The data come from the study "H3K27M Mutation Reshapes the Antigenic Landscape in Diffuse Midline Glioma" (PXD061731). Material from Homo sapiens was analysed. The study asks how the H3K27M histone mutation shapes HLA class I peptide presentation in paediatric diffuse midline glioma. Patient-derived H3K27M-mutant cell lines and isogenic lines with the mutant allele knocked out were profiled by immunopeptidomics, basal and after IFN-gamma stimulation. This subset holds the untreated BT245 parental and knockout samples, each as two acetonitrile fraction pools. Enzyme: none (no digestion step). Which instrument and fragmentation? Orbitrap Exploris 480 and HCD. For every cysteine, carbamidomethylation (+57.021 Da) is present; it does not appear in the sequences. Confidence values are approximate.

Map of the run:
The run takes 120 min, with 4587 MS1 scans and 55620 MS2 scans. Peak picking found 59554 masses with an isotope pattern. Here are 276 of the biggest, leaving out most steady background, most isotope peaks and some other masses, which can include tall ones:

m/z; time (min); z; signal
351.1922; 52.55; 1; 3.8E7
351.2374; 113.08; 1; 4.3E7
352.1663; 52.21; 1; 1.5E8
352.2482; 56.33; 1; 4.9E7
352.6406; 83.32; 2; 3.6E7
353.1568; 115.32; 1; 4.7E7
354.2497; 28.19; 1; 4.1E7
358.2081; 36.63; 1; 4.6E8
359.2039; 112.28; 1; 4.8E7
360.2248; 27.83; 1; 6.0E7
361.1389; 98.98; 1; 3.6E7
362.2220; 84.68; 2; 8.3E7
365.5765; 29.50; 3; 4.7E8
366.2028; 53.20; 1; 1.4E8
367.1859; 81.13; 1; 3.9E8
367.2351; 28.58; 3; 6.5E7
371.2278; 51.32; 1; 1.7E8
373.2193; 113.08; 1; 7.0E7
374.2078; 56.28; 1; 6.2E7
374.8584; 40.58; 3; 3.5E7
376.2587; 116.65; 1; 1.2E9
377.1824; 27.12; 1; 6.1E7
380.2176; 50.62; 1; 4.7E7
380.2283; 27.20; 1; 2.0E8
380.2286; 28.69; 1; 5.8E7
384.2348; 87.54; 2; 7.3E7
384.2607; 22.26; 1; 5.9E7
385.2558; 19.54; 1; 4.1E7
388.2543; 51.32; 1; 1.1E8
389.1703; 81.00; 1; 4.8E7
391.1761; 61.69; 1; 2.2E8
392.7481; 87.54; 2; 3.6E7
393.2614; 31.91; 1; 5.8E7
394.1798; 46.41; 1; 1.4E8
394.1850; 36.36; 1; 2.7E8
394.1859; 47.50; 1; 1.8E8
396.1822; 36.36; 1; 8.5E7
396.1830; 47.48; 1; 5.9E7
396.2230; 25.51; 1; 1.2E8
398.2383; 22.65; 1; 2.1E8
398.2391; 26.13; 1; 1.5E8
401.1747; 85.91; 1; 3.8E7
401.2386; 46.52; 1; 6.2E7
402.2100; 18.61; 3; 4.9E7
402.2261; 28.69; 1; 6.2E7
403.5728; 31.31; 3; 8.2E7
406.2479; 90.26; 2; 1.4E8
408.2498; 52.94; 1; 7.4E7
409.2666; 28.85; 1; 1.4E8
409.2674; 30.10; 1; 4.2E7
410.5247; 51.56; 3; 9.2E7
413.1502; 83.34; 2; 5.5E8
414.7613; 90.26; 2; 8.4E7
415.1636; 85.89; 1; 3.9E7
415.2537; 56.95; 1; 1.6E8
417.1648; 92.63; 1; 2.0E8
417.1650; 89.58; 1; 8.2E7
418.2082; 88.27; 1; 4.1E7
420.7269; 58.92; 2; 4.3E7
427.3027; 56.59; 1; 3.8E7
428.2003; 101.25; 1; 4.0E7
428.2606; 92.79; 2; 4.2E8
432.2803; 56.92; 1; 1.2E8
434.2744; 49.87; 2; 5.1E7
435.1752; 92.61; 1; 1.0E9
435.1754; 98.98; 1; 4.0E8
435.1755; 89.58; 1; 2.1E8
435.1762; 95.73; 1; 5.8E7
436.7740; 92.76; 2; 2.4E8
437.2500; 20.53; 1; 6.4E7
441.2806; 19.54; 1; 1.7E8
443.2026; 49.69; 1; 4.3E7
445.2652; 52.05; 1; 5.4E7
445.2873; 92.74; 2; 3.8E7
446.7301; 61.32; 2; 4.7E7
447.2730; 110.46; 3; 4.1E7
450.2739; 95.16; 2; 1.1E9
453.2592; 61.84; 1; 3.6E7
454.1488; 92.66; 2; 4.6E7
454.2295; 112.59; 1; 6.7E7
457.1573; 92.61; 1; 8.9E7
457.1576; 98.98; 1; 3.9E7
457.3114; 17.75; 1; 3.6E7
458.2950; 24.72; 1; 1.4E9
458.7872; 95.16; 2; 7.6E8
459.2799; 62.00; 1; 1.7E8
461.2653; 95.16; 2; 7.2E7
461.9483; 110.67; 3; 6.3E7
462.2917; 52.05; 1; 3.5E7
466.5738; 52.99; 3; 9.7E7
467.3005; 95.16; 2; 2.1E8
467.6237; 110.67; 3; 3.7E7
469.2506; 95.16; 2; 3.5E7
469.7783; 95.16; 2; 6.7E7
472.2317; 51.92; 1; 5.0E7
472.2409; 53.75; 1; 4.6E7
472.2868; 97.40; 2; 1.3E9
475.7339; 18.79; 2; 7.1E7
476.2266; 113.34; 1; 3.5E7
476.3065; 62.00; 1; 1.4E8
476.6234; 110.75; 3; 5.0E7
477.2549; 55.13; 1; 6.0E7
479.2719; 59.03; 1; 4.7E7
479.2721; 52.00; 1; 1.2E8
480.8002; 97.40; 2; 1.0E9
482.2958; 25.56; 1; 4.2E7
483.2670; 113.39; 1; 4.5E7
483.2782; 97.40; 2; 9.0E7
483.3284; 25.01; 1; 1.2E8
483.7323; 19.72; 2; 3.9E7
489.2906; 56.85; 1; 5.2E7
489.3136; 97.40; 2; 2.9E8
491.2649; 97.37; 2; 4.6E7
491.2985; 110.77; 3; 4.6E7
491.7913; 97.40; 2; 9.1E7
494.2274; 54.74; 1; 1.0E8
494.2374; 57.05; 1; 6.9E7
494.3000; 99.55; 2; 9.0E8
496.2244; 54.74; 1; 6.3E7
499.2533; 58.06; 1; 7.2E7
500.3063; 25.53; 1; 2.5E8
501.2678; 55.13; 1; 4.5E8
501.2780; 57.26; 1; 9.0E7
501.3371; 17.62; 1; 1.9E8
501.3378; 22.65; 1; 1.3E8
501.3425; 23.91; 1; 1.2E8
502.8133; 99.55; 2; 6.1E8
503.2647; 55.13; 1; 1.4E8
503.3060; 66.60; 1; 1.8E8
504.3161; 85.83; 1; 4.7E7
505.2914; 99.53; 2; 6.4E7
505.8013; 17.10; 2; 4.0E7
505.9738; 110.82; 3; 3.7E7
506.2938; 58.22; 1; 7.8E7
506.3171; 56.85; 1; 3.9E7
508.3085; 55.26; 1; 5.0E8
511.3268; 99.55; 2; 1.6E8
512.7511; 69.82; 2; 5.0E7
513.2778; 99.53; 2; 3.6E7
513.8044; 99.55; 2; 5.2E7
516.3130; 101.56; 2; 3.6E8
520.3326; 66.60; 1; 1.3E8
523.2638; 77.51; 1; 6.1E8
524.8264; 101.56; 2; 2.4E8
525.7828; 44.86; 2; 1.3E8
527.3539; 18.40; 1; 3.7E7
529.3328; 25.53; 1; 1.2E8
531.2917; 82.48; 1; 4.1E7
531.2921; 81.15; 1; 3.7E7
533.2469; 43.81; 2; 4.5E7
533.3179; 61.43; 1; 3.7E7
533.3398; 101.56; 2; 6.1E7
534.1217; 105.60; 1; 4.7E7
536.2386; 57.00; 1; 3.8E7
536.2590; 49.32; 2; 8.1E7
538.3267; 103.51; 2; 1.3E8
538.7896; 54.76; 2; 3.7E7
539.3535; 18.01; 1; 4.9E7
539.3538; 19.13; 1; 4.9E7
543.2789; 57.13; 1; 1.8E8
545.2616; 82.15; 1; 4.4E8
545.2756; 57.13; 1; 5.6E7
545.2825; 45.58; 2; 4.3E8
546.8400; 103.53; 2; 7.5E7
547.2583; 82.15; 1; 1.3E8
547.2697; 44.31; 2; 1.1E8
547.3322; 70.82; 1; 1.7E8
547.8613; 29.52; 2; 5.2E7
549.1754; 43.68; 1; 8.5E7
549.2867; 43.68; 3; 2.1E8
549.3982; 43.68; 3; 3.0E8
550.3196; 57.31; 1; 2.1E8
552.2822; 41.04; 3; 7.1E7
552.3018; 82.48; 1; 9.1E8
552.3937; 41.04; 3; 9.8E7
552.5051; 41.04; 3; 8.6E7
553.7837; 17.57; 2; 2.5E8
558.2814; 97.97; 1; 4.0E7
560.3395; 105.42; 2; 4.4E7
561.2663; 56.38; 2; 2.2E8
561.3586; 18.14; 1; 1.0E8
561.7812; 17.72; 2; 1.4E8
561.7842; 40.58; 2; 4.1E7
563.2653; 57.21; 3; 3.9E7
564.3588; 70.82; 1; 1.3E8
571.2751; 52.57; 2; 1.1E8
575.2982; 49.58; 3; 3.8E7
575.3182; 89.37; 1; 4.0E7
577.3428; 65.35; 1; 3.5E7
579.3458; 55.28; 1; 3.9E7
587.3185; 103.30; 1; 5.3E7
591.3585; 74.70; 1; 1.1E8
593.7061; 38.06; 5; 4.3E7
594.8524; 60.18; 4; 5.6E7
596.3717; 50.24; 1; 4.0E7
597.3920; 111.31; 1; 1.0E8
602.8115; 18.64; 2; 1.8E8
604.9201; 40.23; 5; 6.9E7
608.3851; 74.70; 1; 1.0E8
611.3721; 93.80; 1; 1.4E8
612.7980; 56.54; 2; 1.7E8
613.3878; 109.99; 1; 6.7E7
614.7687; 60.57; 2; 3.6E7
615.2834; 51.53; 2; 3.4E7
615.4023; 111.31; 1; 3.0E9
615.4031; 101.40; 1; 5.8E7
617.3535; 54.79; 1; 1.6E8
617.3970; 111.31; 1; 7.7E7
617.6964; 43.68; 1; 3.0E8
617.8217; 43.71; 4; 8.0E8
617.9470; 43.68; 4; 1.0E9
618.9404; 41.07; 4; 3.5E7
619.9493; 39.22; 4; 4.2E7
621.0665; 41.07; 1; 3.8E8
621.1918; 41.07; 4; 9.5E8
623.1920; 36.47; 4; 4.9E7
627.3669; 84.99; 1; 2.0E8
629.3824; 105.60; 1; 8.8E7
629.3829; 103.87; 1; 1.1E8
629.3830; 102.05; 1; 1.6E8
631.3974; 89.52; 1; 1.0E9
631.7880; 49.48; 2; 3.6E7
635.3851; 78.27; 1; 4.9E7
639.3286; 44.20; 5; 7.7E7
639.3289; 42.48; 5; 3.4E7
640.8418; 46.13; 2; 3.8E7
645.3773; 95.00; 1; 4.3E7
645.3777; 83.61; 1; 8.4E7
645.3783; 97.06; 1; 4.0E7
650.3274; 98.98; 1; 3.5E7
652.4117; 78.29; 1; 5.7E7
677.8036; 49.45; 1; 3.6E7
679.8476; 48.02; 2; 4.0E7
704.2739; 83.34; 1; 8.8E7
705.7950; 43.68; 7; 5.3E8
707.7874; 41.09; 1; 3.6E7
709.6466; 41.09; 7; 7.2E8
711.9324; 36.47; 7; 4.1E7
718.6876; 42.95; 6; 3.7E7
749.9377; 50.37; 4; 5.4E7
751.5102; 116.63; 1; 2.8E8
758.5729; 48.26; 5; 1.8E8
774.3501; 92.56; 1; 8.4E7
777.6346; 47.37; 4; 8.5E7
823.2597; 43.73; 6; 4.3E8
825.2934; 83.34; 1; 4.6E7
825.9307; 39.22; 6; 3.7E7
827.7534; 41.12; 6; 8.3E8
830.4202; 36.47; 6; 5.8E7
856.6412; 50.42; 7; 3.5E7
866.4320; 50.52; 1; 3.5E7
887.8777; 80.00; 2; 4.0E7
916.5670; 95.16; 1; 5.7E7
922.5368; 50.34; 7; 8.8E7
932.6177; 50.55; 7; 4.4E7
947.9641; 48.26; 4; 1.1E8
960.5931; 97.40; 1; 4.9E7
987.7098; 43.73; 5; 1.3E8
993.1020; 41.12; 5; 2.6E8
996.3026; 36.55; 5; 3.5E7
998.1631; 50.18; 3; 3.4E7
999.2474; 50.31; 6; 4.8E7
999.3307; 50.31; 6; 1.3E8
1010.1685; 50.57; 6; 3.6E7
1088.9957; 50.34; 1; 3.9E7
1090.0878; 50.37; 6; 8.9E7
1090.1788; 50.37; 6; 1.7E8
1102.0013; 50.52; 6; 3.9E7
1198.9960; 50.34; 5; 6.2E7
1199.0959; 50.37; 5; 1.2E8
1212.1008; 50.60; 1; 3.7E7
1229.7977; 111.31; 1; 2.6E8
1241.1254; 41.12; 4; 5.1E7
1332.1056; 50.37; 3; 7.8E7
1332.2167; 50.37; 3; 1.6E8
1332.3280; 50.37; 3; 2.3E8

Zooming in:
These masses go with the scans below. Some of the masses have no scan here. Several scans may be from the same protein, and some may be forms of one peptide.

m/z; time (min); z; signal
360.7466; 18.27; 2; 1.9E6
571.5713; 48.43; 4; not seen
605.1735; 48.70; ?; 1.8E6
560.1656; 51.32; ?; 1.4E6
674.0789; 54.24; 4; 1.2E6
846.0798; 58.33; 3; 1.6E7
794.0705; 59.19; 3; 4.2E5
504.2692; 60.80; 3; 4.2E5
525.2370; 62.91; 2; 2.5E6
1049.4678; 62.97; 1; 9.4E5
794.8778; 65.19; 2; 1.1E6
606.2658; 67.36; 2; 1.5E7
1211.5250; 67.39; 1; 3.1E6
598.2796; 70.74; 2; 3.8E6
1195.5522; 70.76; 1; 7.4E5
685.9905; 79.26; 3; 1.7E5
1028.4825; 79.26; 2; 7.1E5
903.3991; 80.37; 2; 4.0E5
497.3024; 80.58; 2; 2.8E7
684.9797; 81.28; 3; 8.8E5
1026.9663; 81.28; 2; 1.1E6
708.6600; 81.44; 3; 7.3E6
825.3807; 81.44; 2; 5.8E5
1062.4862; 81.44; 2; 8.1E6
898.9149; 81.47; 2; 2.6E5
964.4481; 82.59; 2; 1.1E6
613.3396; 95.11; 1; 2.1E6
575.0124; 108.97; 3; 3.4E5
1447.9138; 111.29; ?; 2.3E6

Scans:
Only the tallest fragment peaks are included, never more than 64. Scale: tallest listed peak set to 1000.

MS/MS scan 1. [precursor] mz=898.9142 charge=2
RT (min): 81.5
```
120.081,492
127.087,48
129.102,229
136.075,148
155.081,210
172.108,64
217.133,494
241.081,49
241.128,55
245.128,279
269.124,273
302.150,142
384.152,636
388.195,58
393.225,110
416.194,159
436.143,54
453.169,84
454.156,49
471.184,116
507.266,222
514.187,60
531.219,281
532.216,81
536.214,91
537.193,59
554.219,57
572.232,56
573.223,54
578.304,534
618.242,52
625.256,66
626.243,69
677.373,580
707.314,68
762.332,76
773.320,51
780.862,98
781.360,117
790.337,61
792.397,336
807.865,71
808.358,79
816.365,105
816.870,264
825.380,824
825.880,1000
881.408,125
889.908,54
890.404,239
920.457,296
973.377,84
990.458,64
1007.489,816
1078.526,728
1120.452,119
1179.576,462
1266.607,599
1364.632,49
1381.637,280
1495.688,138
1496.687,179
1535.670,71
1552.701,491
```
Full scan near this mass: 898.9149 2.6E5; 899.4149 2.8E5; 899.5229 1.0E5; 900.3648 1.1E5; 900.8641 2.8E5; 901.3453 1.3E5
Shortlist:
* FPGNDSTASQDVANRFA: 0.99
Source protein: Protein kinase C alpha type (PRKCA, P17252)
Explained peaks:
m/z 120.081: imm. F
m/z 127.087: int PG-CO
m/z 155.081: int PG
m/z 217.133: a2+
m/z 245.128: b2+
m/z 269.124: int PGN
m/z 302.150: b3+
m/z 384.152: int PGND
m/z 388.195: a4+
m/z 393.225: y3+
m/z 416.194: b4+
m/z 471.184: int PGNDS
m/z 507.266: y4+
m/z 531.219: b5+
m/z 572.232: int PGNDST
m/z 578.304: y5+
m/z 677.373: y6+
m/z 780.862: b15++
m/z 781.360: b15++ iso1
m/z 790.337: b8+
m/z 792.397: y7+
m/z 816.870: y16-NH3++
m/z 825.380: y16++
m/z 825.880: y16++ iso1
m/z 889.908: p-H2O++
m/z 890.404: p-NH3++
m/z 920.457: y8+
m/z 990.458: y9-NH3+
m/z 1007.489: y9+
m/z 1078.526: y10+
m/z 1120.452: b11+
m/z 1179.576: y11+
m/z 1266.607: y12+
m/z 1381.637: y13+
m/z 1495.688: y14+
m/z 1496.687: y14+ iso1
m/z 1535.670: y15-NH3+
m/z 1552.701: y15+

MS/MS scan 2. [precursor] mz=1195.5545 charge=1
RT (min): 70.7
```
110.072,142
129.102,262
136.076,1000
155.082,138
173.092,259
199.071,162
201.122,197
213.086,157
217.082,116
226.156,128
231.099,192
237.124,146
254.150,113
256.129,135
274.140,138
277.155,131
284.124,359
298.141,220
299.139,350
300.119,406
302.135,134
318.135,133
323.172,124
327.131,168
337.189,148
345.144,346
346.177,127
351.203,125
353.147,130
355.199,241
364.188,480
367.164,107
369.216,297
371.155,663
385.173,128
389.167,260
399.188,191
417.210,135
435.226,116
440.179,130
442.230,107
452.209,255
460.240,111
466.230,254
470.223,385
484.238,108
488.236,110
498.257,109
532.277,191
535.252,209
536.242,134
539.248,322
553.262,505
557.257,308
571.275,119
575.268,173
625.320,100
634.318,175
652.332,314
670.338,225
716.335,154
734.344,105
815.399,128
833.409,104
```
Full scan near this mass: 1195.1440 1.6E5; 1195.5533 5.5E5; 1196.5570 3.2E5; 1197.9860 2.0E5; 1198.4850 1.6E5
Shortlist:
* ATESVSLYYY: 0.99
Source protein: Translocating chain-associated membrane protein 1 (TRAM1, Q15629)
Explained peaks:
m/z 136.076: imm. Y
m/z 173.092: b2+
m/z 274.140: a3+
m/z 302.135: b3+
m/z 345.144: y2+
m/z 346.177: int SLY-H2O
m/z 364.188: int SLY
m/z 389.167: b4+
m/z 460.240: a5+
m/z 470.223: b5-H2O+
m/z 488.236: b5+
m/z 557.257: b6-H2O+
m/z 575.268: b6+
m/z 670.338: b7-H2O+
m/z 833.409: b8-H2O+

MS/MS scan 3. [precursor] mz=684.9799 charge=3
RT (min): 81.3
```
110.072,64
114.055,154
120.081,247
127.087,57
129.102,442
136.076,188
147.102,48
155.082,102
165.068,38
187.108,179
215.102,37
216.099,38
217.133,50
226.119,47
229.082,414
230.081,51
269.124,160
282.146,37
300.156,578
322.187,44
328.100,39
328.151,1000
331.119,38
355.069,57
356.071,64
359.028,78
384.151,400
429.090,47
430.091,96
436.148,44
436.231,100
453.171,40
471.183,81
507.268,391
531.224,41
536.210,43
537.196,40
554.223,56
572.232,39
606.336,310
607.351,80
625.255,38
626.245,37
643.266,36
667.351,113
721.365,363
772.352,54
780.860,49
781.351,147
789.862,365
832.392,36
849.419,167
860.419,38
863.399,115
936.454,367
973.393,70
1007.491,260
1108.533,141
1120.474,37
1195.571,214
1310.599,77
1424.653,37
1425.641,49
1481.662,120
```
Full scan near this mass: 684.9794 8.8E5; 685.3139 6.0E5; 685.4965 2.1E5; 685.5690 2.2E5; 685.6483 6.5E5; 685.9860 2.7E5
Shortlist:
* [+42.0106]-ADVFPGNDSTASQDVANRF: 0.99
Source protein: Protein kinase C alpha type (PRKCA, P17252)
Explained peaks:
m/z 114.055: b1+
m/z 120.081: imm. F
m/z 127.087: int PG-CO
m/z 155.082: int PG
m/z 187.108: int DV-CO
m/z 215.102: int DV
m/z 216.099: int SQ
m/z 229.082: b2+
m/z 269.124: int PGN
m/z 300.156: a3+
m/z 322.187: y2+
m/z 328.151: b3+
m/z 384.151: int PGND
m/z 436.231: y3+
m/z 471.183: int PGNDS
m/z 507.268: y4+
m/z 572.232: int PGNDST
m/z 606.336: y5+
m/z 721.365: y6+
m/z 780.860: y15-H2O++
m/z 781.351: y15-NH3++
m/z 789.862: y15++
m/z 832.392: y7-NH3+
m/z 849.419: y7+
m/z 863.399: y16++
m/z 936.454: y8+
m/z 1007.491: y9+
m/z 1108.533: y10+
m/z 1195.571: y11+
m/z 1310.599: y12+
m/z 1424.653: y13+
m/z 1481.662: y14+

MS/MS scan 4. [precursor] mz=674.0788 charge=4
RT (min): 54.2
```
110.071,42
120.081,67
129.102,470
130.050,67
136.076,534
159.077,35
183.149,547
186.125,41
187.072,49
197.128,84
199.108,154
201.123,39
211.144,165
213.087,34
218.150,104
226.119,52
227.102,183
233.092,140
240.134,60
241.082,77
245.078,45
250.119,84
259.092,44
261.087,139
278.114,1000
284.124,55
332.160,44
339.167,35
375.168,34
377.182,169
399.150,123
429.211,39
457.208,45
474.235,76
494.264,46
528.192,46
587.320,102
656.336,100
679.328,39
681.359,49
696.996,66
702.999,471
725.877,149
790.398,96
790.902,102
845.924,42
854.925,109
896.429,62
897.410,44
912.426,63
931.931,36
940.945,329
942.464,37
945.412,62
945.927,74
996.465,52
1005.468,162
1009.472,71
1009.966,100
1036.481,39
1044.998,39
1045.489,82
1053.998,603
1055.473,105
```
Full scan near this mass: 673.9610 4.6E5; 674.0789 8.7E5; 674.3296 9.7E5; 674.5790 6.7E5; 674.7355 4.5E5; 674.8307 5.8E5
Shortlist:
* YNVPIPEGDEEGNMELRQKFEKA: 0.99
Source protein: Protein kinase C alpha type (PRKCA, P17252)
Explained peaks:
m/z 120.081: imm. F
m/z 136.076: imm. Y
m/z 159.077: int EG-CO
m/z 183.149: int PI-CO
m/z 187.072: int EG
m/z 197.128: int VP
m/z 199.108: int PE-CO
m/z 201.123: y2-NH3+
m/z 211.144: int PI
m/z 218.150: y2+
m/z 227.102: int PE
m/z 241.082: int EE-H2O
m/z 245.078: int DE
m/z 250.119: a2+
m/z 259.092: int EE
m/z 261.087: b2-NH3+
m/z 278.114: b2+
m/z 284.124: int PEG
m/z 377.182: b3+
m/z 399.150: int PEGD
m/z 457.208: b4-NH3+
m/z 474.235: b4+
m/z 494.264: y4+
m/z 528.192: int PEGDE
m/z 587.320: b5+
m/z 702.999: y18+++
m/z 725.877: y12++
m/z 790.398: y13++
m/z 790.902: y13++ iso1
m/z 845.924: y14-H2O++
m/z 854.925: y14++
m/z 912.426: y15++
m/z 931.931: y16-H2O++
m/z 940.945: y16++
m/z 996.465: y17-H2O++
m/z 1005.468: y17++
m/z 1036.481: b18++
m/z 1044.998: y18-H2O++
m/z 1045.489: y18-NH3++
m/z 1053.998: y18++

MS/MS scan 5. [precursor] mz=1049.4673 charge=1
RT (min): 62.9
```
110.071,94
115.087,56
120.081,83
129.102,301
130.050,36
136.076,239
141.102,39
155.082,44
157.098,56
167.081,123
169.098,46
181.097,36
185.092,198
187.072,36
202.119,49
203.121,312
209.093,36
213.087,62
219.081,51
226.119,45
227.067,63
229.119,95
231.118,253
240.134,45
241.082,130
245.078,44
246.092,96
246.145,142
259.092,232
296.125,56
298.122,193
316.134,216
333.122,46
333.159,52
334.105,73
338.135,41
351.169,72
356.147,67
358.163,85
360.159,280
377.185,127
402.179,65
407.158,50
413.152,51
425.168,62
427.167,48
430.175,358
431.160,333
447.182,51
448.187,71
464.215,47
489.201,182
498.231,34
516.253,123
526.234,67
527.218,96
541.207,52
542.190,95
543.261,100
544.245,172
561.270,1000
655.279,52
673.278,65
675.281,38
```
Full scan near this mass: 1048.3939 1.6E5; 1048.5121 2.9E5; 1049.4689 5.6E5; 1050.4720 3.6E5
Shortlist:
* MVEEPSMNL: 0.99
Source protein: Cytochrome c oxidase subunit 1 (MT-CO1, P00395)
Explained peaks:
m/z 203.121: a2+
m/z 231.118: b2+
m/z 246.145: y2+
m/z 298.122: int PSM-H2O
m/z 316.134: int PSM
m/z 333.122: int SMN
m/z 338.135: int EEP-H2O
m/z 356.147: int EEP
m/z 358.163: int VEE
m/z 360.159: b3+
m/z 377.185: y3+
m/z 430.175: int PSMN
m/z 464.215: y4+
m/z 489.201: b4+
m/z 543.261: y5-H2O+
m/z 544.245: y5-NH3+
m/z 561.270: y5+
m/z 655.279: b6-H2O+

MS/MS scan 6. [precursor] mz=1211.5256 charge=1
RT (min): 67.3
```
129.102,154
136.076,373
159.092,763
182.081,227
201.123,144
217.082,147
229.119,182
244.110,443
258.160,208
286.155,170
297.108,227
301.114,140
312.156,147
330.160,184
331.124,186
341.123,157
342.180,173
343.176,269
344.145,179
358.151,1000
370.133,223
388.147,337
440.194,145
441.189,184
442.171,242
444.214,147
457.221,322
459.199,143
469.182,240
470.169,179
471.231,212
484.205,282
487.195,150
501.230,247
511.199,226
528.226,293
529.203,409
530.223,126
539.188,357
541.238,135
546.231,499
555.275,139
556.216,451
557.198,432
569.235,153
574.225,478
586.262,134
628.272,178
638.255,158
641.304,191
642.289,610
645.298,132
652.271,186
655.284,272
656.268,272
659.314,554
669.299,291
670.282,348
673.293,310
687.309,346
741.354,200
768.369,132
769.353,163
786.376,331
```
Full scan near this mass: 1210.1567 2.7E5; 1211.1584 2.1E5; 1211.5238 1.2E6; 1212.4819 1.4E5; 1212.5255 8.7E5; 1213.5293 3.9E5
Shortlist:
* ISENGWVEDY: 0.99
Source protein: E3 ubiquitin-protein ligase CHIP (STUB1, Q9UNE7)
Explained peaks:
m/z 136.076: imm. Y
m/z 159.092: imm. W
m/z 182.081: y1+
m/z 201.123: b2+
m/z 297.108: y2+
m/z 301.114: int ENG
m/z 331.124: int SEN
m/z 343.176: int GWV
m/z 344.145: int VED
m/z 358.151: int NGW
m/z 388.147: int SENG
m/z 457.221: int NGWV
m/z 484.205: b5-NH3+
m/z 487.195: int ENGW
m/z 501.230: b5+
m/z 530.223: int WVED
m/z 659.314: a6+
m/z 669.299: b6-H2O+
m/z 670.282: b6-NH3+
m/z 687.309: b6+
m/z 768.369: b7-H2O+
m/z 769.353: b7-NH3+
m/z 786.376: b7+

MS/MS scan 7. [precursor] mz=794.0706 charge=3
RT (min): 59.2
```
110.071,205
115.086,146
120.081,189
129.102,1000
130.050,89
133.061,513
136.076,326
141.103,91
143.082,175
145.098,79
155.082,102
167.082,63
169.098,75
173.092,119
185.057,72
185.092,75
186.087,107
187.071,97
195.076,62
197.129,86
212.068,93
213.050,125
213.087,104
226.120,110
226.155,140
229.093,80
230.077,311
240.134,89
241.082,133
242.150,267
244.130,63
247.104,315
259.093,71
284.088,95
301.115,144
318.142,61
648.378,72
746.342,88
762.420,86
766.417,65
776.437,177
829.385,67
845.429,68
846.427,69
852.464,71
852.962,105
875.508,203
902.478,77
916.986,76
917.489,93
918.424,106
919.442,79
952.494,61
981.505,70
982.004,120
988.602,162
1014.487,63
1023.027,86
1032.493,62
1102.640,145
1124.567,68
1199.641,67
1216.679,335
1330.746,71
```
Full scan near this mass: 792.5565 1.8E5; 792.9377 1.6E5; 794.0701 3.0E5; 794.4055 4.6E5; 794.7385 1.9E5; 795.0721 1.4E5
Shortlist:
* AAVLGVHNLLNNPKFDEETANN: 0.99
Source protein: Tropomodulin-2 (TMOD2, Q9NZR1)
Explained peaks:
m/z 110.071: imm. H
m/z 115.086: a2+
m/z 120.081: imm. F
m/z 133.061: y1+
m/z 143.082: b2+
m/z 145.098: int TA-CO
m/z 155.082: int TA-H2O
m/z 173.092: int TA
m/z 186.087: int AN
m/z 226.155: int PK
m/z 229.093: y2-H2O+
m/z 230.077: y2-NH3+
m/z 241.082: int EE-H2O
m/z 242.150: b3+
m/z 247.104: y2+
m/z 259.093: int EE
m/z 301.115: y3-NH3+
m/z 318.142: y3+
m/z 648.378: b7+
m/z 762.420: b8+
m/z 852.464: b16++
m/z 852.962: b16++ iso1
m/z 875.508: b9+
m/z 916.986: b17++
m/z 917.489: b17++ iso1
m/z 981.505: b18++
m/z 982.004: b18++ iso1
m/z 988.602: b10+
m/z 1023.027: b19-H2O++
m/z 1102.640: b11+
m/z 1124.567: b21++
m/z 1199.641: b12-NH3+
m/z 1216.679: b12+

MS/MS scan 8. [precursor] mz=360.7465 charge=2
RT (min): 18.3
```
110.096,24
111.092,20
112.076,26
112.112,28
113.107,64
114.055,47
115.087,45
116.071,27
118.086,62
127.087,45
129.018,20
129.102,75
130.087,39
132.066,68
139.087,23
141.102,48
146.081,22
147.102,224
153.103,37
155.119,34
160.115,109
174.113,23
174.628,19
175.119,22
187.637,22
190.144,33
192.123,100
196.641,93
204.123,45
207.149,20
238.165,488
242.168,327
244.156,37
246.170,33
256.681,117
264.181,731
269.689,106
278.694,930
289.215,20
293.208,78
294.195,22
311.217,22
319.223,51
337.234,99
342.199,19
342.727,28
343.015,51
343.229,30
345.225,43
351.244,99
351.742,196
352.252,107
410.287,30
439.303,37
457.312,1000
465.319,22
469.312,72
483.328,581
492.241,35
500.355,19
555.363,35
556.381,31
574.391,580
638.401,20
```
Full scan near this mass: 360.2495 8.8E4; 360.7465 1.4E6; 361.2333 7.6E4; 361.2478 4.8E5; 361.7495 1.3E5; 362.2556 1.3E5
Shortlist: unidentified

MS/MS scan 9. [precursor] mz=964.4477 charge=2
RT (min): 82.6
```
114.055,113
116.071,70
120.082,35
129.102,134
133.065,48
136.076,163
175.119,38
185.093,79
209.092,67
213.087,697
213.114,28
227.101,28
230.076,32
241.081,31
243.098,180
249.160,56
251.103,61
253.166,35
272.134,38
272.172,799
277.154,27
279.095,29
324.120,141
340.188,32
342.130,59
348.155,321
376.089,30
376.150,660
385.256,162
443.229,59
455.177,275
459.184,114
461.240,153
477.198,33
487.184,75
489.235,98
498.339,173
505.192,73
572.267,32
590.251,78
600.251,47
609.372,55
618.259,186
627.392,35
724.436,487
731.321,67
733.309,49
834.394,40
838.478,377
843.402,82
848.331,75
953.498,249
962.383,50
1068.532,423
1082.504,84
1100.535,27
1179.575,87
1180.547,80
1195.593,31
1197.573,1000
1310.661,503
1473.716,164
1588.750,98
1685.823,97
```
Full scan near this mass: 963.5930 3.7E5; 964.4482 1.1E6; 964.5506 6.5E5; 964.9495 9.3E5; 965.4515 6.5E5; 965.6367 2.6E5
Shortlist:
* [+42.0106]-AEPDYIEDDNPELIRP: 0.99
Source protein: Protein FAM107B (FAM107B, Q9H098)
Explained peaks:
m/z 114.055: b1+
m/z 116.071: y1+
m/z 136.076: imm. Y
m/z 185.093: int PD-CO
m/z 209.092: int EP-H2O
m/z 213.087: int PD
m/z 227.101: int EP
m/z 230.076: int DN
m/z 243.098: b2+
m/z 249.160: int YI-CO
m/z 251.103: int DY-CO
m/z 272.172: y2+
m/z 277.154: int YI
m/z 279.095: int DY
m/z 324.120: int EPD-H2O
m/z 340.188: int PEL
m/z 342.130: int EPD
m/z 376.150: int PDY
m/z 385.256: y3+
m/z 455.177: b4+
m/z 489.235: int PDYI
m/z 498.339: y4+
m/z 505.192: int EPDY
m/z 609.372: y5-H2O+
m/z 724.436: y6+
m/z 731.321: b6+
m/z 834.394: y14-H2O++
m/z 838.478: y7+
m/z 843.402: y14++
m/z 953.498: y8+
m/z 1068.532: y9+
m/z 1180.547: y10-NH3+
m/z 1197.573: y10+
m/z 1310.661: y11+
m/z 1473.716: y12+
m/z 1588.750: y13+

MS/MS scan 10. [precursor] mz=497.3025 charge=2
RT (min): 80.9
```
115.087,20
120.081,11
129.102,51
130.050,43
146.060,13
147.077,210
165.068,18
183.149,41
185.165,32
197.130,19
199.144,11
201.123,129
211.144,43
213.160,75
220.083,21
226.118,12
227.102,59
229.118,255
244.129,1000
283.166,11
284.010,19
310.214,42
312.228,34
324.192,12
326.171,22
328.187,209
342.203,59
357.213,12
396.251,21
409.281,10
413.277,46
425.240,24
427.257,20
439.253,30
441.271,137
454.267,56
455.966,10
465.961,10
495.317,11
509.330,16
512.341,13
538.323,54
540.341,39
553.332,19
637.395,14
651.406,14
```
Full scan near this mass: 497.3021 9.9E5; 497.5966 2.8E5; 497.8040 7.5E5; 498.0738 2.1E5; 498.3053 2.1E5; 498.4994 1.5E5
Shortlist:
* VEVLVPLPQ: 0.50
* VEVIVPLPQ: 0.50
Mass alone cannot separate the I and L versions.
Source protein: Endophilin-A2 (SH3GL1, Q99961) (or a close relative)
Explained peaks (best match):
m/z 130.050: y1-NH3+
m/z 147.077: y1+
m/z 183.149: int PL-CO
m/z 185.165: int VL-CO
m/z 197.130: int VP
m/z 201.123: a2+
m/z 211.144: int PL
m/z 213.160: int VL
m/z 226.118: y2-H2O+
m/z 227.102: y2-NH3+
m/z 229.118: b2+
m/z 244.129: y2+
m/z 310.214: int LVP
m/z 312.228: int VLV
m/z 324.192: int EVL-H2O
m/z 328.187: b3+
m/z 342.203: int EVL
m/z 357.213: y3+
m/z 409.281: int VLVP
m/z 413.277: a4+
m/z 441.271: b4+
m/z 454.267: y4+
m/z 512.341: a5+
m/z 540.341: b5+
m/z 553.332: y5+
m/z 637.395: b6+

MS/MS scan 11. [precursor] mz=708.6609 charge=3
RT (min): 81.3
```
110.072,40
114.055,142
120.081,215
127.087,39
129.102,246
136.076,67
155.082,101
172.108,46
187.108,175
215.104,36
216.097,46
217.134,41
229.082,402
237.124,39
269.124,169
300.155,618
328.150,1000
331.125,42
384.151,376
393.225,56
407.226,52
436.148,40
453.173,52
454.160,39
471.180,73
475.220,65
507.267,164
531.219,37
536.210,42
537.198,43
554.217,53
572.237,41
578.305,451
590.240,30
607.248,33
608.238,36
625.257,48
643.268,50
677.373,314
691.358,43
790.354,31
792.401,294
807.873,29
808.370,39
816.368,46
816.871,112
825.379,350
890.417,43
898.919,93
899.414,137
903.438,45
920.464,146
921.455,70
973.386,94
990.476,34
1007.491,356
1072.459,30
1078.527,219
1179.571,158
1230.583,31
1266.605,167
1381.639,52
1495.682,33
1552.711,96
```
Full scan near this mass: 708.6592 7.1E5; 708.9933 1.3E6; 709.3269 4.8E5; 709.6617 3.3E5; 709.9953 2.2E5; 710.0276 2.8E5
Compared with scan 3, this peptide measures about 71.04 Da heavier. Shared peaks include that scan's b1+, b2+ and b3+. Moved by the same mass: that scan's y2+ to 393.225 (y3+ here), y3+ to 507.267 (y4+ here), y4+ to 578.305 (y5+ here), y5+ to 677.373 (y6+ here), y6+ to 792.401 (y7+ here).
Shortlist:
* [+42.0106]-ADVFPGNDSTASQDVANRFA: 0.99
Source protein: Protein kinase C alpha type (PRKCA, P17252)
Explained peaks:
m/z 114.055: b1+
m/z 120.081: imm. F
m/z 127.087: int PG-CO
m/z 155.082: int PG
m/z 187.108: int DV-CO
m/z 215.104: int DV
m/z 216.097: int SQ
m/z 229.082: b2+
m/z 237.124: y2+
m/z 269.124: int PGN
m/z 300.155: a3+
m/z 328.150: b3+
m/z 331.125: int SQD
m/z 384.151: int PGND
m/z 393.225: y3+
m/z 471.180: int PGNDS
m/z 475.220: b4+
m/z 507.267: y4+
m/z 578.305: y5+
m/z 677.373: y6+
m/z 792.401: y7+
m/z 816.368: y16-H2O++
m/z 816.871: y16-NH3++
m/z 825.379: y16++
m/z 898.919: y17++
m/z 899.414: y17++ iso1
m/z 903.438: y8-NH3+
m/z 920.464: y8+
m/z 1007.491: y9+
m/z 1078.527: y10+
m/z 1179.571: y11+
m/z 1266.605: y12+
m/z 1381.639: y13+
m/z 1495.682: y14+
m/z 1552.711: y15+

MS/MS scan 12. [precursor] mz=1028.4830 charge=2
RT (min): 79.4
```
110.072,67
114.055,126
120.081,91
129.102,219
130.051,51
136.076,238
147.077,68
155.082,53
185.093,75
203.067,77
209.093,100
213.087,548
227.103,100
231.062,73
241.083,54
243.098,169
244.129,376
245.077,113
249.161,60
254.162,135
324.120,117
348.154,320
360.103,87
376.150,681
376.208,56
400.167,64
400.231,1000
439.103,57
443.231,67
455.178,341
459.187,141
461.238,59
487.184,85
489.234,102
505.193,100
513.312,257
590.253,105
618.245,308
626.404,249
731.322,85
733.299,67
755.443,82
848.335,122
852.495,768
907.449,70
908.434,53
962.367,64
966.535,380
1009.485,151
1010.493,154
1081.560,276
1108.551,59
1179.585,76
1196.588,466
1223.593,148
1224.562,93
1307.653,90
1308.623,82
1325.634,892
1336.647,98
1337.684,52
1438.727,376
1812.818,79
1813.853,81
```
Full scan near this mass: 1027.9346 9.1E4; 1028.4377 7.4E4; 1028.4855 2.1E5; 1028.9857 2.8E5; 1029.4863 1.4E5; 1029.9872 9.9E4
Relative to scan 9, this peptide measures about 128.07 Da heavier. The peaks in common include scan 9's b1+, b2+, b4+ and b6+. Shifted by that mass: scan 9's y4+ to 626.404 (y5+ here), y6+ to 852.495 (y7+ here), y7+ to 966.535 (y8+ here), y8+ to 1081.560 (y9+ here), y9+ to 1196.588 (y10+ here).
Shortlist:
* [+42.0106]-AEPDYIEDDNPELIRPQ: 0.99
Source protein: Protein FAM107B (FAM107B, Q9H098)
Explained peaks:
m/z 114.055: b1+
m/z 130.051: y1-NH3+
m/z 136.076: imm. Y
m/z 147.077: y1+
m/z 185.093: int PD-CO
m/z 203.067: int DD-CO
m/z 213.087: int PD
m/z 227.103: y2-NH3+
m/z 231.062: int DD
m/z 243.098: b2+
m/z 244.129: y2+
m/z 245.077: int ED
m/z 254.162: int RP
m/z 360.103: int EDD
m/z 376.150: int PDY
m/z 400.231: y3+
m/z 455.178: b4+
m/z 489.234: int PDYI
m/z 505.193: int EPDY
m/z 513.312: y4+
m/z 618.245: b5+
m/z 626.404: y5+
m/z 731.322: b6+
m/z 733.299: int PDYIED
m/z 755.443: y6+
m/z 852.495: y7+
m/z 907.449: y15++
m/z 966.535: y8+
m/z 1081.560: y9+
m/z 1179.585: y10-NH3+
m/z 1196.588: y10+
m/z 1308.623: y11-NH3+
m/z 1325.634: y11+
m/z 1438.727: y12+
m/z 1812.818: b15+
m/z 1813.853: y15+

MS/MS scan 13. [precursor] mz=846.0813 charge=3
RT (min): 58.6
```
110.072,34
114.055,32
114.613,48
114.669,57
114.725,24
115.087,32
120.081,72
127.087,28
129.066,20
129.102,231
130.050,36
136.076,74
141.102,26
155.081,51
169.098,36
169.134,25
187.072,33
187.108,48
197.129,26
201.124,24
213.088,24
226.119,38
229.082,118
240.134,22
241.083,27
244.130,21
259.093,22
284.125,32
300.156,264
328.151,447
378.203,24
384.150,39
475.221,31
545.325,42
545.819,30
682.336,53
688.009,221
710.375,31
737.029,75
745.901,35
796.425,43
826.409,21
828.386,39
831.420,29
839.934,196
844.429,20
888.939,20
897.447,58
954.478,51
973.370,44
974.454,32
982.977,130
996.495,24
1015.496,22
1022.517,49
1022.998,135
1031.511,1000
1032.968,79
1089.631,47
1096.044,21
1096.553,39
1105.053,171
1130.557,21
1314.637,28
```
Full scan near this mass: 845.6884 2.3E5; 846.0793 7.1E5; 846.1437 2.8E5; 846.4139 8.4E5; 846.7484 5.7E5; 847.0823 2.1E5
Against scan 11, this peptide measures about 412.26 Da heavier. The peaks in common include scan 11's b1+, b2+, b3+ and b4+. Shifted by that mass, divided by the ion's charge: that scan's y6+ to 1089.631 (y10+ here), y16++ to 1031.511 (y20++ here), y17++ to 1105.053 (y21++ here).
Shortlist:
* [+42.0106]-ADVFPGNDSTASQDVANRFARKGA: 0.99
Source protein: Protein kinase C alpha type (PRKCA, P17252)
Explained peaks:
m/z 114.055: b1+
m/z 120.081: imm. F
m/z 127.087: int PG-CO
m/z 129.066: y2-H2O+
m/z 155.081: int PG
m/z 229.082: b2+
m/z 300.156: a3+
m/z 328.151: b3+
m/z 384.150: int PGND
m/z 475.221: b4+
m/z 545.325: y10++
m/z 710.375: y13++
m/z 737.029: y21+++
m/z 745.901: y14++
m/z 796.425: y15++
m/z 831.420: y16-NH3++
m/z 839.934: y16++
m/z 888.939: y17-NH3++
m/z 897.447: y17++
m/z 954.478: y18++
m/z 974.454: y19-NH3++
m/z 982.977: y19++
m/z 1022.517: y20-H2O++
m/z 1022.998: y20-NH3++
m/z 1031.511: y20++
m/z 1089.631: y10+
m/z 1096.044: y21-H2O++
m/z 1096.553: y21-H2O++ iso1
m/z 1105.053: y21++

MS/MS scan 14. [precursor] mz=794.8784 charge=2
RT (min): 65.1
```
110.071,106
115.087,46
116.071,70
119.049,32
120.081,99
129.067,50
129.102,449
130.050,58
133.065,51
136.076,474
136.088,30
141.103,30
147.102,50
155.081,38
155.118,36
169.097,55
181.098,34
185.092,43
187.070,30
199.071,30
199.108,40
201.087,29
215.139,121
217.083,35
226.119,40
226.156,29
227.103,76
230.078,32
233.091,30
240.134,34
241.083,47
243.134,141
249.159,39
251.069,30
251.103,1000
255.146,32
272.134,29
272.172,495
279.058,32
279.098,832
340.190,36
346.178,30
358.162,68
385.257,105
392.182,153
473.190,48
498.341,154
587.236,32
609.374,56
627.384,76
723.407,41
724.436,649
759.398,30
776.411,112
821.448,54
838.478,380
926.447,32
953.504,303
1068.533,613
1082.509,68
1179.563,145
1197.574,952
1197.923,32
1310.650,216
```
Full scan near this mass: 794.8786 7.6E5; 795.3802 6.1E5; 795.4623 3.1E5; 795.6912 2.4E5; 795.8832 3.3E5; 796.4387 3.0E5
Compared with scan 9, this peptide measures about 339.14 Da lighter. Recurring here: that scan's y3+, y4+, y6+, y7+, y8+, y9+, y10+ and y11+. Shifted by that mass: that scan's b6+ to 392.182 (b3+ here).
Shortlist:
* DYIEDDNPELIRP: 0.99
Source protein: Protein FAM107B (FAM107B, Q9H098)
Explained peaks:
m/z 116.071: y1+
m/z 136.076: imm. Y
m/z 199.108: int PE-CO
m/z 215.139: int IE-CO
m/z 227.103: int PE
m/z 230.078: int DN
m/z 243.134: int IE
m/z 251.103: a2+
m/z 255.146: y2-NH3+
m/z 272.172: y2+
m/z 279.098: b2+
m/z 340.190: int PEL
m/z 358.162: int IED
m/z 385.257: y3+
m/z 392.182: b3+
m/z 473.190: int IEDD
m/z 498.341: y4+
m/z 609.374: y5-H2O+
m/z 627.384: y5+
m/z 724.436: y6+
m/z 821.448: y7-NH3+
m/z 838.478: y7+
m/z 953.504: y8+
m/z 1068.533: y9+
m/z 1179.563: y10-H2O+
m/z 1197.574: y10+
m/z 1310.650: y11+

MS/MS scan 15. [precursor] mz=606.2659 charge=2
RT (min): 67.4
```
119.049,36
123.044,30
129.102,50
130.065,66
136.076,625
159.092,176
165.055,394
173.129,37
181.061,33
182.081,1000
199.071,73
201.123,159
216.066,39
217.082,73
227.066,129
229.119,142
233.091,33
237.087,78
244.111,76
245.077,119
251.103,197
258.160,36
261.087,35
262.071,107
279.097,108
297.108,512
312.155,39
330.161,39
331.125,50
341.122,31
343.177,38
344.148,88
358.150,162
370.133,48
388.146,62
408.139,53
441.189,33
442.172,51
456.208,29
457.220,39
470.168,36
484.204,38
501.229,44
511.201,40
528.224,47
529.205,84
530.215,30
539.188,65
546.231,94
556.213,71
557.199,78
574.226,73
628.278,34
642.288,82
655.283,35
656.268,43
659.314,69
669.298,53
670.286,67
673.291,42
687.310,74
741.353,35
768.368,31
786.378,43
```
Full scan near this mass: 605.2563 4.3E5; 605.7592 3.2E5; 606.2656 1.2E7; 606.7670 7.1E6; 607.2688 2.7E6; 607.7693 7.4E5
Same neutral mass as scan 6, at another charge and at about the same time. Recurring here: scan 6's b2+, b5+, b6+, b7+, y1+ and y2+.
Shortlist:
* ISENGWVEDY: 0.99
Source protein: E3 ubiquitin-protein ligase CHIP (STUB1, Q9UNE7)
Explained peaks:
m/z 136.076: imm. Y
m/z 159.092: imm. W
m/z 173.129: a2+
m/z 182.081: y1+
m/z 199.071: int SE-H2O
m/z 201.123: b2+
m/z 217.082: int SE
m/z 227.066: int ED-H2O
m/z 229.119: int VE
m/z 245.077: int ED
m/z 279.097: y2-H2O+
m/z 297.108: y2+
m/z 312.155: b3-H2O+
m/z 331.125: int SEN
m/z 343.177: int GWV
m/z 344.148: int VED
m/z 358.150: int NGW
m/z 388.146: int SENG
m/z 408.139: y3-H2O+
m/z 457.220: int NGWV
m/z 484.204: b5-NH3+
m/z 501.229: b5+
m/z 659.314: a6+
m/z 669.298: b6-H2O+
m/z 670.286: b6-NH3+
m/z 687.310: b6+
m/z 768.368: b7-H2O+
m/z 786.378: b7+

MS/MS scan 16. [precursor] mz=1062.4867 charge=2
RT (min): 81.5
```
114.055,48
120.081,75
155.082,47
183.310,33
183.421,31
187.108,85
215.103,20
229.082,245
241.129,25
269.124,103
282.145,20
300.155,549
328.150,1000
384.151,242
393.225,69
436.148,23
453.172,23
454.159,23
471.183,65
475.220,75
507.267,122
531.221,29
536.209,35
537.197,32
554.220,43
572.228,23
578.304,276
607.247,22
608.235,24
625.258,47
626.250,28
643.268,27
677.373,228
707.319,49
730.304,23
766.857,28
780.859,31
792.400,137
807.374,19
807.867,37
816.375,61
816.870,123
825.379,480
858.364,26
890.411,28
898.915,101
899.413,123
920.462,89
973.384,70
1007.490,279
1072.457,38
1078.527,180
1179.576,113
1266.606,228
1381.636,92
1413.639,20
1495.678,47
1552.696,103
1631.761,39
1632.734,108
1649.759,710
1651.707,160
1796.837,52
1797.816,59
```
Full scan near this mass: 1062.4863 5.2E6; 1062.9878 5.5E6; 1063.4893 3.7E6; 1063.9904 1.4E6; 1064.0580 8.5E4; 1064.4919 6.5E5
Same neutral mass as scan 11, at another charge and at about the same time. The peaks in common include that scan's y10+, y11+, y12+, y13+, y14+, y15+, y16++ and y17++.
Shortlist:
* [+42.0106]-ADVFPGNDSTASQDVANRFA: 0.99
Source protein: Protein kinase C alpha type (PRKCA, P17252)
Explained peaks:
m/z 114.055: b1+
m/z 120.081: imm. F
m/z 155.082: int PG
m/z 187.108: int DV-CO
m/z 215.103: int DV
m/z 229.082: b2+
m/z 269.124: int PGN
m/z 300.155: a3+
m/z 328.150: b3+
m/z 384.151: int PGND
m/z 393.225: y3+
m/z 471.183: int PGNDS
m/z 475.220: b4+
m/z 507.267: y4+
m/z 572.228: int PGNDST
m/z 578.304: y5+
m/z 677.373: y6+
m/z 792.400: y7+
m/z 816.375: y16-H2O++
m/z 816.870: y16-NH3++
m/z 825.379: y16++
m/z 858.364: b8+
m/z 898.915: y17++
m/z 899.413: y17++ iso1
m/z 920.462: y8+
m/z 1007.490: y9+
m/z 1078.527: y10+
m/z 1179.576: y11+
m/z 1266.606: y12+
m/z 1381.636: y13+
m/z 1495.678: y14+
m/z 1552.696: y15+
m/z 1632.734: y16-NH3+
m/z 1649.759: y16+

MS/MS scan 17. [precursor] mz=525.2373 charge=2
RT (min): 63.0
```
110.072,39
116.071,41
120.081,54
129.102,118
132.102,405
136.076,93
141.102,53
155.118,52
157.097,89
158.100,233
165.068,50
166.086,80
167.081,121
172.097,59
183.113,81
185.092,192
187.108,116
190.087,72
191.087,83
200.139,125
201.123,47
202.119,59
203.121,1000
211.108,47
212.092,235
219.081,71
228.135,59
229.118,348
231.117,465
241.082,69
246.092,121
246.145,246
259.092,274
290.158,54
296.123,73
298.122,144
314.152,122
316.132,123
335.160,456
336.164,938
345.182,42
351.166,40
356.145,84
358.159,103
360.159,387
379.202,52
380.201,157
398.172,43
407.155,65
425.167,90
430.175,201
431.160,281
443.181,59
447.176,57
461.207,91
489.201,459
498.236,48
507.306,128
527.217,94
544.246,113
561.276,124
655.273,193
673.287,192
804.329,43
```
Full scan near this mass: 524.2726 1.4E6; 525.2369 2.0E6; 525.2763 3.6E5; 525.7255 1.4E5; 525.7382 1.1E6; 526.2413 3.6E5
Same neutral mass as scan 5, at another charge and at about the same time. The peaks in common include scan 5's b2+, b3+, b4+, y2+ and y5+.
Shortlist:
* MVEEPSMNL: 0.99
Source protein: Cytochrome c oxidase subunit 1 (MT-CO1, P00395)
Explained peaks:
m/z 132.102: y1+
m/z 203.121: a2+
m/z 228.135: y2-H2O+
m/z 229.118: y2-NH3+
m/z 231.117: b2+
m/z 246.145: y2+
m/z 298.122: int PSM-H2O
m/z 316.132: int PSM
m/z 356.145: int EEP
m/z 358.159: int VEE
m/z 360.159: b3+
m/z 430.175: int PSMN
m/z 461.207: a4+
m/z 489.201: b4+
m/z 544.246: y5-NH3+
m/z 561.276: y5+
m/z 655.273: b6-H2O+
m/z 673.287: b6+
m/z 804.329: b7+

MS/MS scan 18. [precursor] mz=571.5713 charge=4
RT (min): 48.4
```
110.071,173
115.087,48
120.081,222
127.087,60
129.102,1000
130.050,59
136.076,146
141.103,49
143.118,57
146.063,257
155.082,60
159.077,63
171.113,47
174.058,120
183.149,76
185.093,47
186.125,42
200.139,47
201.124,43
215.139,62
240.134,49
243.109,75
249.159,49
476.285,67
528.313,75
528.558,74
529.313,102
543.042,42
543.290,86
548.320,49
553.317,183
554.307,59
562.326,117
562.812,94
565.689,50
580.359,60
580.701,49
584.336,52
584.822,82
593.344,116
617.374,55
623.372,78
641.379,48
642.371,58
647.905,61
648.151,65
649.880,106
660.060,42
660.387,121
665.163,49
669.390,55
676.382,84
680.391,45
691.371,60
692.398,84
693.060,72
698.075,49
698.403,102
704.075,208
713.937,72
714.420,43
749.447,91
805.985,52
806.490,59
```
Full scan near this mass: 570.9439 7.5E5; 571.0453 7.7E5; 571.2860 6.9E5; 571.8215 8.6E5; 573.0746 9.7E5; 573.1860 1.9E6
Shortlist:
* [+42.0106]-MNQEKLAKLQAQVRIGGKGTA: 0.99
Source protein: Transcription factor BTF3 (BTF3, P20290) (or a close relative)
Explained peaks:
m/z 146.063: a1+
m/z 174.058: b1+
m/z 476.285: y14+++
m/z 529.313: y11++
m/z 580.359: y17+++
m/z 584.336: y12-H2O++
m/z 584.822: y12-NH3++
m/z 593.344: y12++
m/z 623.372: y18+++
m/z 641.379: y13-NH3++
m/z 649.880: y13++
m/z 698.403: b19+++
m/z 704.075: y20+++
m/z 713.937: y14++
m/z 749.447: y15++
m/z 805.985: y16++
m/z 806.490: y16++ iso1

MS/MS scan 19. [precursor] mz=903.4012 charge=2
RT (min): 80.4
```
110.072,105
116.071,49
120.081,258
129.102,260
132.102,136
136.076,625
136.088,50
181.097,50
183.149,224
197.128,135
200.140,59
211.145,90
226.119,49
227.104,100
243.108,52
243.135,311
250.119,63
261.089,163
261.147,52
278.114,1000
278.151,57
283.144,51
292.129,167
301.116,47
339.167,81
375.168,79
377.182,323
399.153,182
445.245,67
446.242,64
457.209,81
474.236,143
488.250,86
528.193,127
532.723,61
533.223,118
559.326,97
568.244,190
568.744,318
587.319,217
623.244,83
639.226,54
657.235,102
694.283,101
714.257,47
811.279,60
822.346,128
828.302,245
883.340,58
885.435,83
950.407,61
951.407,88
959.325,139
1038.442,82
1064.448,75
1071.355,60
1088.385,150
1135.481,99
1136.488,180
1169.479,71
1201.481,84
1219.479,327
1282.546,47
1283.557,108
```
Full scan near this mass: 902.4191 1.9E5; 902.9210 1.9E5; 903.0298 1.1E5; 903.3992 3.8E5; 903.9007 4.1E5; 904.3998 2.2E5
Compared with scan 4, this peptide measures about 887.50 Da lighter. Recurring here: scan 4's b2+, b3+, b4+ and b5+.
Shortlist:
* YNVPIPEGDEEGNMEL: 0.90
Source protein: Protein kinase C alpha type (PRKCA, P17252)
Explained peaks:
m/z 132.102: y1+
m/z 136.076: imm. Y
m/z 183.149: int PI-CO
m/z 197.128: int VP
m/z 211.145: int PI
m/z 227.104: int PE
m/z 243.135: y2-H2O+
m/z 250.119: a2+
m/z 261.089: b2-NH3+
m/z 261.147: y2+
m/z 278.114: b2+
m/z 301.116: int EGN
m/z 377.182: b3+
m/z 399.153: int PEGD
m/z 446.242: a4+
m/z 457.209: b4-NH3+
m/z 474.236: b4+
m/z 528.193: int PEGDE
m/z 559.326: a5+
m/z 587.319: b5+
m/z 657.235: int PEGDEE
m/z 1219.479: y11+

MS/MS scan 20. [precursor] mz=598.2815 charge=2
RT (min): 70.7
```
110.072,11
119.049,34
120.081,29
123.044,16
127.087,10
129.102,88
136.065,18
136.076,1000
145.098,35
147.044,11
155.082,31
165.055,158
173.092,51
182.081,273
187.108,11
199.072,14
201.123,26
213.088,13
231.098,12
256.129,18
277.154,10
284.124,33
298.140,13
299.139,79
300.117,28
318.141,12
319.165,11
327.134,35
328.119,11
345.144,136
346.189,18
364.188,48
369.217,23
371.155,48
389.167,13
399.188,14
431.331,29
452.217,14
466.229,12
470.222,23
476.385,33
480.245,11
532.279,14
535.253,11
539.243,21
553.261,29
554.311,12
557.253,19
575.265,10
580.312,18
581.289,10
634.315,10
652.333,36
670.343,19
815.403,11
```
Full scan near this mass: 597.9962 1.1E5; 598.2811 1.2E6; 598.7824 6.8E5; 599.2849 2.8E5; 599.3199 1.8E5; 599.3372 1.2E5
The same neutral mass as scan 2, at another charge and at about the same time. Shared peaks include that scan's b2+, b4+, b6+ and y2+.
Shortlist:
* ATESVSLYYY: 0.99
Source protein: Translocating chain-associated membrane protein 1 (TRAM1, Q15629)
Explained peaks:
m/z 136.076: imm. Y
m/z 145.098: a2+
m/z 155.082: b2-H2O+
m/z 173.092: b2+
m/z 182.081: y1+
m/z 187.108: int SV
m/z 201.123: int SL
m/z 213.088: int TE-H2O
m/z 231.098: int TE
m/z 277.154: int LY
m/z 284.124: b3-H2O+
m/z 327.134: y2-H2O+
m/z 345.144: y2+
m/z 364.188: int SLY
m/z 371.155: b4-H2O+
m/z 389.167: b4+
m/z 470.222: b5-H2O+
m/z 557.253: b6-H2O+
m/z 575.265: b6+
m/z 670.343: b7-H2O+

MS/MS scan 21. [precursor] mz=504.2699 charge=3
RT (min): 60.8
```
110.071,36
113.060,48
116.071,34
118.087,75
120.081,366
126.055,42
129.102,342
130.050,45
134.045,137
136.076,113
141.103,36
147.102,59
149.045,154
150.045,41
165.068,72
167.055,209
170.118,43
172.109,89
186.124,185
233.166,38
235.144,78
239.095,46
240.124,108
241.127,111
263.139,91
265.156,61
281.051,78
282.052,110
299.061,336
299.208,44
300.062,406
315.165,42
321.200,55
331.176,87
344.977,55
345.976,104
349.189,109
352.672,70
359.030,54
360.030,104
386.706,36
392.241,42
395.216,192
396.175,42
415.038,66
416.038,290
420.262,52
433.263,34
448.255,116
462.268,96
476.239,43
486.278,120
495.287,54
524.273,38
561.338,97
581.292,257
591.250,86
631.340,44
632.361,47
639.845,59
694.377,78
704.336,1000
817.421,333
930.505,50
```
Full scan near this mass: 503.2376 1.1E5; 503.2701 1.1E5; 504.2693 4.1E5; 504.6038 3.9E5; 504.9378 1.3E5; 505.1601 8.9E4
Shortlist:
* LFRDGDILGKYVD: 0.99
Source protein: 10 kDa heat shock protein, mitochondrial (HSPE1, P61604)
Explained peaks:
m/z 120.081: imm. F
m/z 134.045: y1+
m/z 136.076: imm. Y
m/z 233.166: a2+
m/z 299.208: int LGK
m/z 349.189: int GKY
m/z 352.672: b6++
m/z 396.175: y3+
m/z 448.255: int GKYV
m/z 462.268: int LGKY
m/z 524.273: y4+
m/z 581.292: y5+
m/z 639.845: b11++
m/z 694.377: y6+
m/z 704.336: b6+
m/z 817.421: b7+
m/z 930.505: b8+

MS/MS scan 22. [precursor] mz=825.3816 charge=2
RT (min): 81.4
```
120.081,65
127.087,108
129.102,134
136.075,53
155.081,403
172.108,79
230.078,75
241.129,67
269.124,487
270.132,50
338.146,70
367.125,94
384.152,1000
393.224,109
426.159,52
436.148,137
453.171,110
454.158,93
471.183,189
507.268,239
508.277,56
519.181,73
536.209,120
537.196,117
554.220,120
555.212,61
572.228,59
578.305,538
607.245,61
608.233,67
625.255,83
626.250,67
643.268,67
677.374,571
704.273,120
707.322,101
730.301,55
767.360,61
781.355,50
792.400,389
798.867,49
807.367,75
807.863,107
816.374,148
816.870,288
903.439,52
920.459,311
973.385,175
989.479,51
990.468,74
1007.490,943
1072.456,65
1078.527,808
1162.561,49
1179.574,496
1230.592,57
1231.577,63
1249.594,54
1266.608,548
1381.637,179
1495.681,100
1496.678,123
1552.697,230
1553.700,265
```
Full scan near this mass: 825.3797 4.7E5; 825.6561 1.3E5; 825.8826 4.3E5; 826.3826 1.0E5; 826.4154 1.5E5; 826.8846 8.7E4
Relative to scan 1, the neutral mass is about 147.07 Da lighter. Shared peaks include that scan's y8+, y9+, y10+, y11+, y12+, y13+, y14+ and y15+. Moved by the same mass: that scan's b3+ to 155.081 (b2+ here), b4+ to 269.124 (b3+ here), b5+ to 384.152 (b4+ here), b8+ to 643.268 (b7+ here), b11+ to 973.385 (b10+ here).
Shortlist:
* PGNDSTASQDVANRFA: 0.99
Source protein: Protein kinase C alpha type (PRKCA, P17252)
Explained peaks:
m/z 120.081: imm. F
m/z 127.087: a2+
m/z 155.081: b2+
m/z 230.078: int ND
m/z 241.129: a3+
m/z 269.124: b3+
m/z 367.125: b4-NH3+
m/z 384.152: b4+
m/z 393.224: y3+
m/z 453.171: b5-H2O+
m/z 454.158: b5-NH3+
m/z 471.183: b5+
m/z 507.268: y4+
m/z 554.220: b6-H2O+
m/z 572.228: b6+
m/z 578.305: y5+
m/z 625.255: b7-H2O+
m/z 643.268: b7+
m/z 677.374: y6+
m/z 707.322: b14++
m/z 730.301: b8+
m/z 792.400: y7+
m/z 816.374: p-H2O++
m/z 816.870: p-NH3++
m/z 903.439: y8-NH3+
m/z 920.459: y8+
m/z 973.385: b10+
m/z 989.479: y9-H2O+
m/z 990.468: y9-NH3+
m/z 1007.490: y9+
m/z 1072.456: b11+
m/z 1078.527: y10+
m/z 1179.574: y11+
m/z 1266.608: y12+
m/z 1381.637: y13+
m/z 1495.681: y14+
m/z 1496.678: y14+ iso1
m/z 1552.697: y15+
m/z 1553.700: y15+ iso1

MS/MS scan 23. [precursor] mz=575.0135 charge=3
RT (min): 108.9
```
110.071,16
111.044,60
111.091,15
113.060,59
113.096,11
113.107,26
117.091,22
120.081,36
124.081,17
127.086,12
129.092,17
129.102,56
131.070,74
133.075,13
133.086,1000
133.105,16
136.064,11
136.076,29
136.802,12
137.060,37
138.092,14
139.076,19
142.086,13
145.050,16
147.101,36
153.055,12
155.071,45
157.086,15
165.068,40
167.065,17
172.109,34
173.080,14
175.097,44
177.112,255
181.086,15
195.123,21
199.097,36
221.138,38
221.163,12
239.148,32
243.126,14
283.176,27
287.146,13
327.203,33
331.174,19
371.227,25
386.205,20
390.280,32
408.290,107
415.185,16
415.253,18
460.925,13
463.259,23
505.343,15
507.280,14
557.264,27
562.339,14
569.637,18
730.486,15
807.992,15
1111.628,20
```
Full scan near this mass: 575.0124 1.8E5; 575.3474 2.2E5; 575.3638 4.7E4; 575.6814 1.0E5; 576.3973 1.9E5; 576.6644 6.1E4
Shortlist: none found

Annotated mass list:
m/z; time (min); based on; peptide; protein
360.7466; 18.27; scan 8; unknown; -
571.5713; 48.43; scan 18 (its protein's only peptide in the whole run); [+42.0106]-MNQEKLAKLQAQVRIGGKGTA; BTF3 (or a close relative) (rests on one peptide)
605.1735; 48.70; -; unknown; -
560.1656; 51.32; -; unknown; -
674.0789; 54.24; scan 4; YNVPIPEGDEEGNMELRQKFEKA; PRKCA
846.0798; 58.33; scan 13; [+42.0106]-ADVFPGNDSTASQDVANRFARKGA; PRKCA
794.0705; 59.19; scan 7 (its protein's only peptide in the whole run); AAVLGVHNLLNNPKFDEETANN; TMOD2 (rests on one peptide)
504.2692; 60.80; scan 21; LFRDGDILGKYVD; HSPE1
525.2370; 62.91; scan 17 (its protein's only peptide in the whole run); MVEEPSMNL; MT-CO1 (rests on one peptide)
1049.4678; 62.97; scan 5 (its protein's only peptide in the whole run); MVEEPSMNL; MT-CO1 (rests on one peptide)
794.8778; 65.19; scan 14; DYIEDDNPELIRP; FAM107B
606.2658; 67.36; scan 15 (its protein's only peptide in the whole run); ISENGWVEDY; STUB1 (rests on one peptide)
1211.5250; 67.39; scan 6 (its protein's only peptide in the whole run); ISENGWVEDY; STUB1 (rests on one peptide)
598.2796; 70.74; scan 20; ATESVSLYYY; TRAM1
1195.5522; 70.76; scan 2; ATESVSLYYY; TRAM1
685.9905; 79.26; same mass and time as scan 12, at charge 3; [+42.0106]-AEPDYIEDDNPELIRPQ; FAM107B
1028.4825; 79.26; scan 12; [+42.0106]-AEPDYIEDDNPELIRPQ; FAM107B
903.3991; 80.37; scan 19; YNVPIPEGDEEGNMEL; PRKCA
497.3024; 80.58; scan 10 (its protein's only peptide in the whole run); VEVLVPLPQ (I or L uncertain); SH3GL1 (or a close relative) (rests on one peptide)
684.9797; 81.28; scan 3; [+42.0106]-ADVFPGNDSTASQDVANRF; PRKCA
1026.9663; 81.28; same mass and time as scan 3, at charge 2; [+42.0106]-ADVFPGNDSTASQDVANRF; PRKCA
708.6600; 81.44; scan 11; [+42.0106]-ADVFPGNDSTASQDVANRFA; PRKCA
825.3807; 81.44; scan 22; PGNDSTASQDVANRFA; PRKCA
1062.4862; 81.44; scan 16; [+42.0106]-ADVFPGNDSTASQDVANRFA; PRKCA
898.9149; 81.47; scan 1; FPGNDSTASQDVANRFA; PRKCA
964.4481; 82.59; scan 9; [+42.0106]-AEPDYIEDDNPELIRP; FAM107B
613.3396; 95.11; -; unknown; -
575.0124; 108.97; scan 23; unknown; -
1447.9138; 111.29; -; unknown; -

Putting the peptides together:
- Scans 1, 3, 4, 11, 13, 16, 19 and 22: 7 peptides of Protein kinase C alpha type (PRKCA, P17252). These scans cover residues 2-25 and 286-308 of its 672 residues.
- Scans 9, 12 and 14: 3 peptides of Protein FAM107B (FAM107B, Q9H098). These scans cover residues 2-18 of its 131 residues.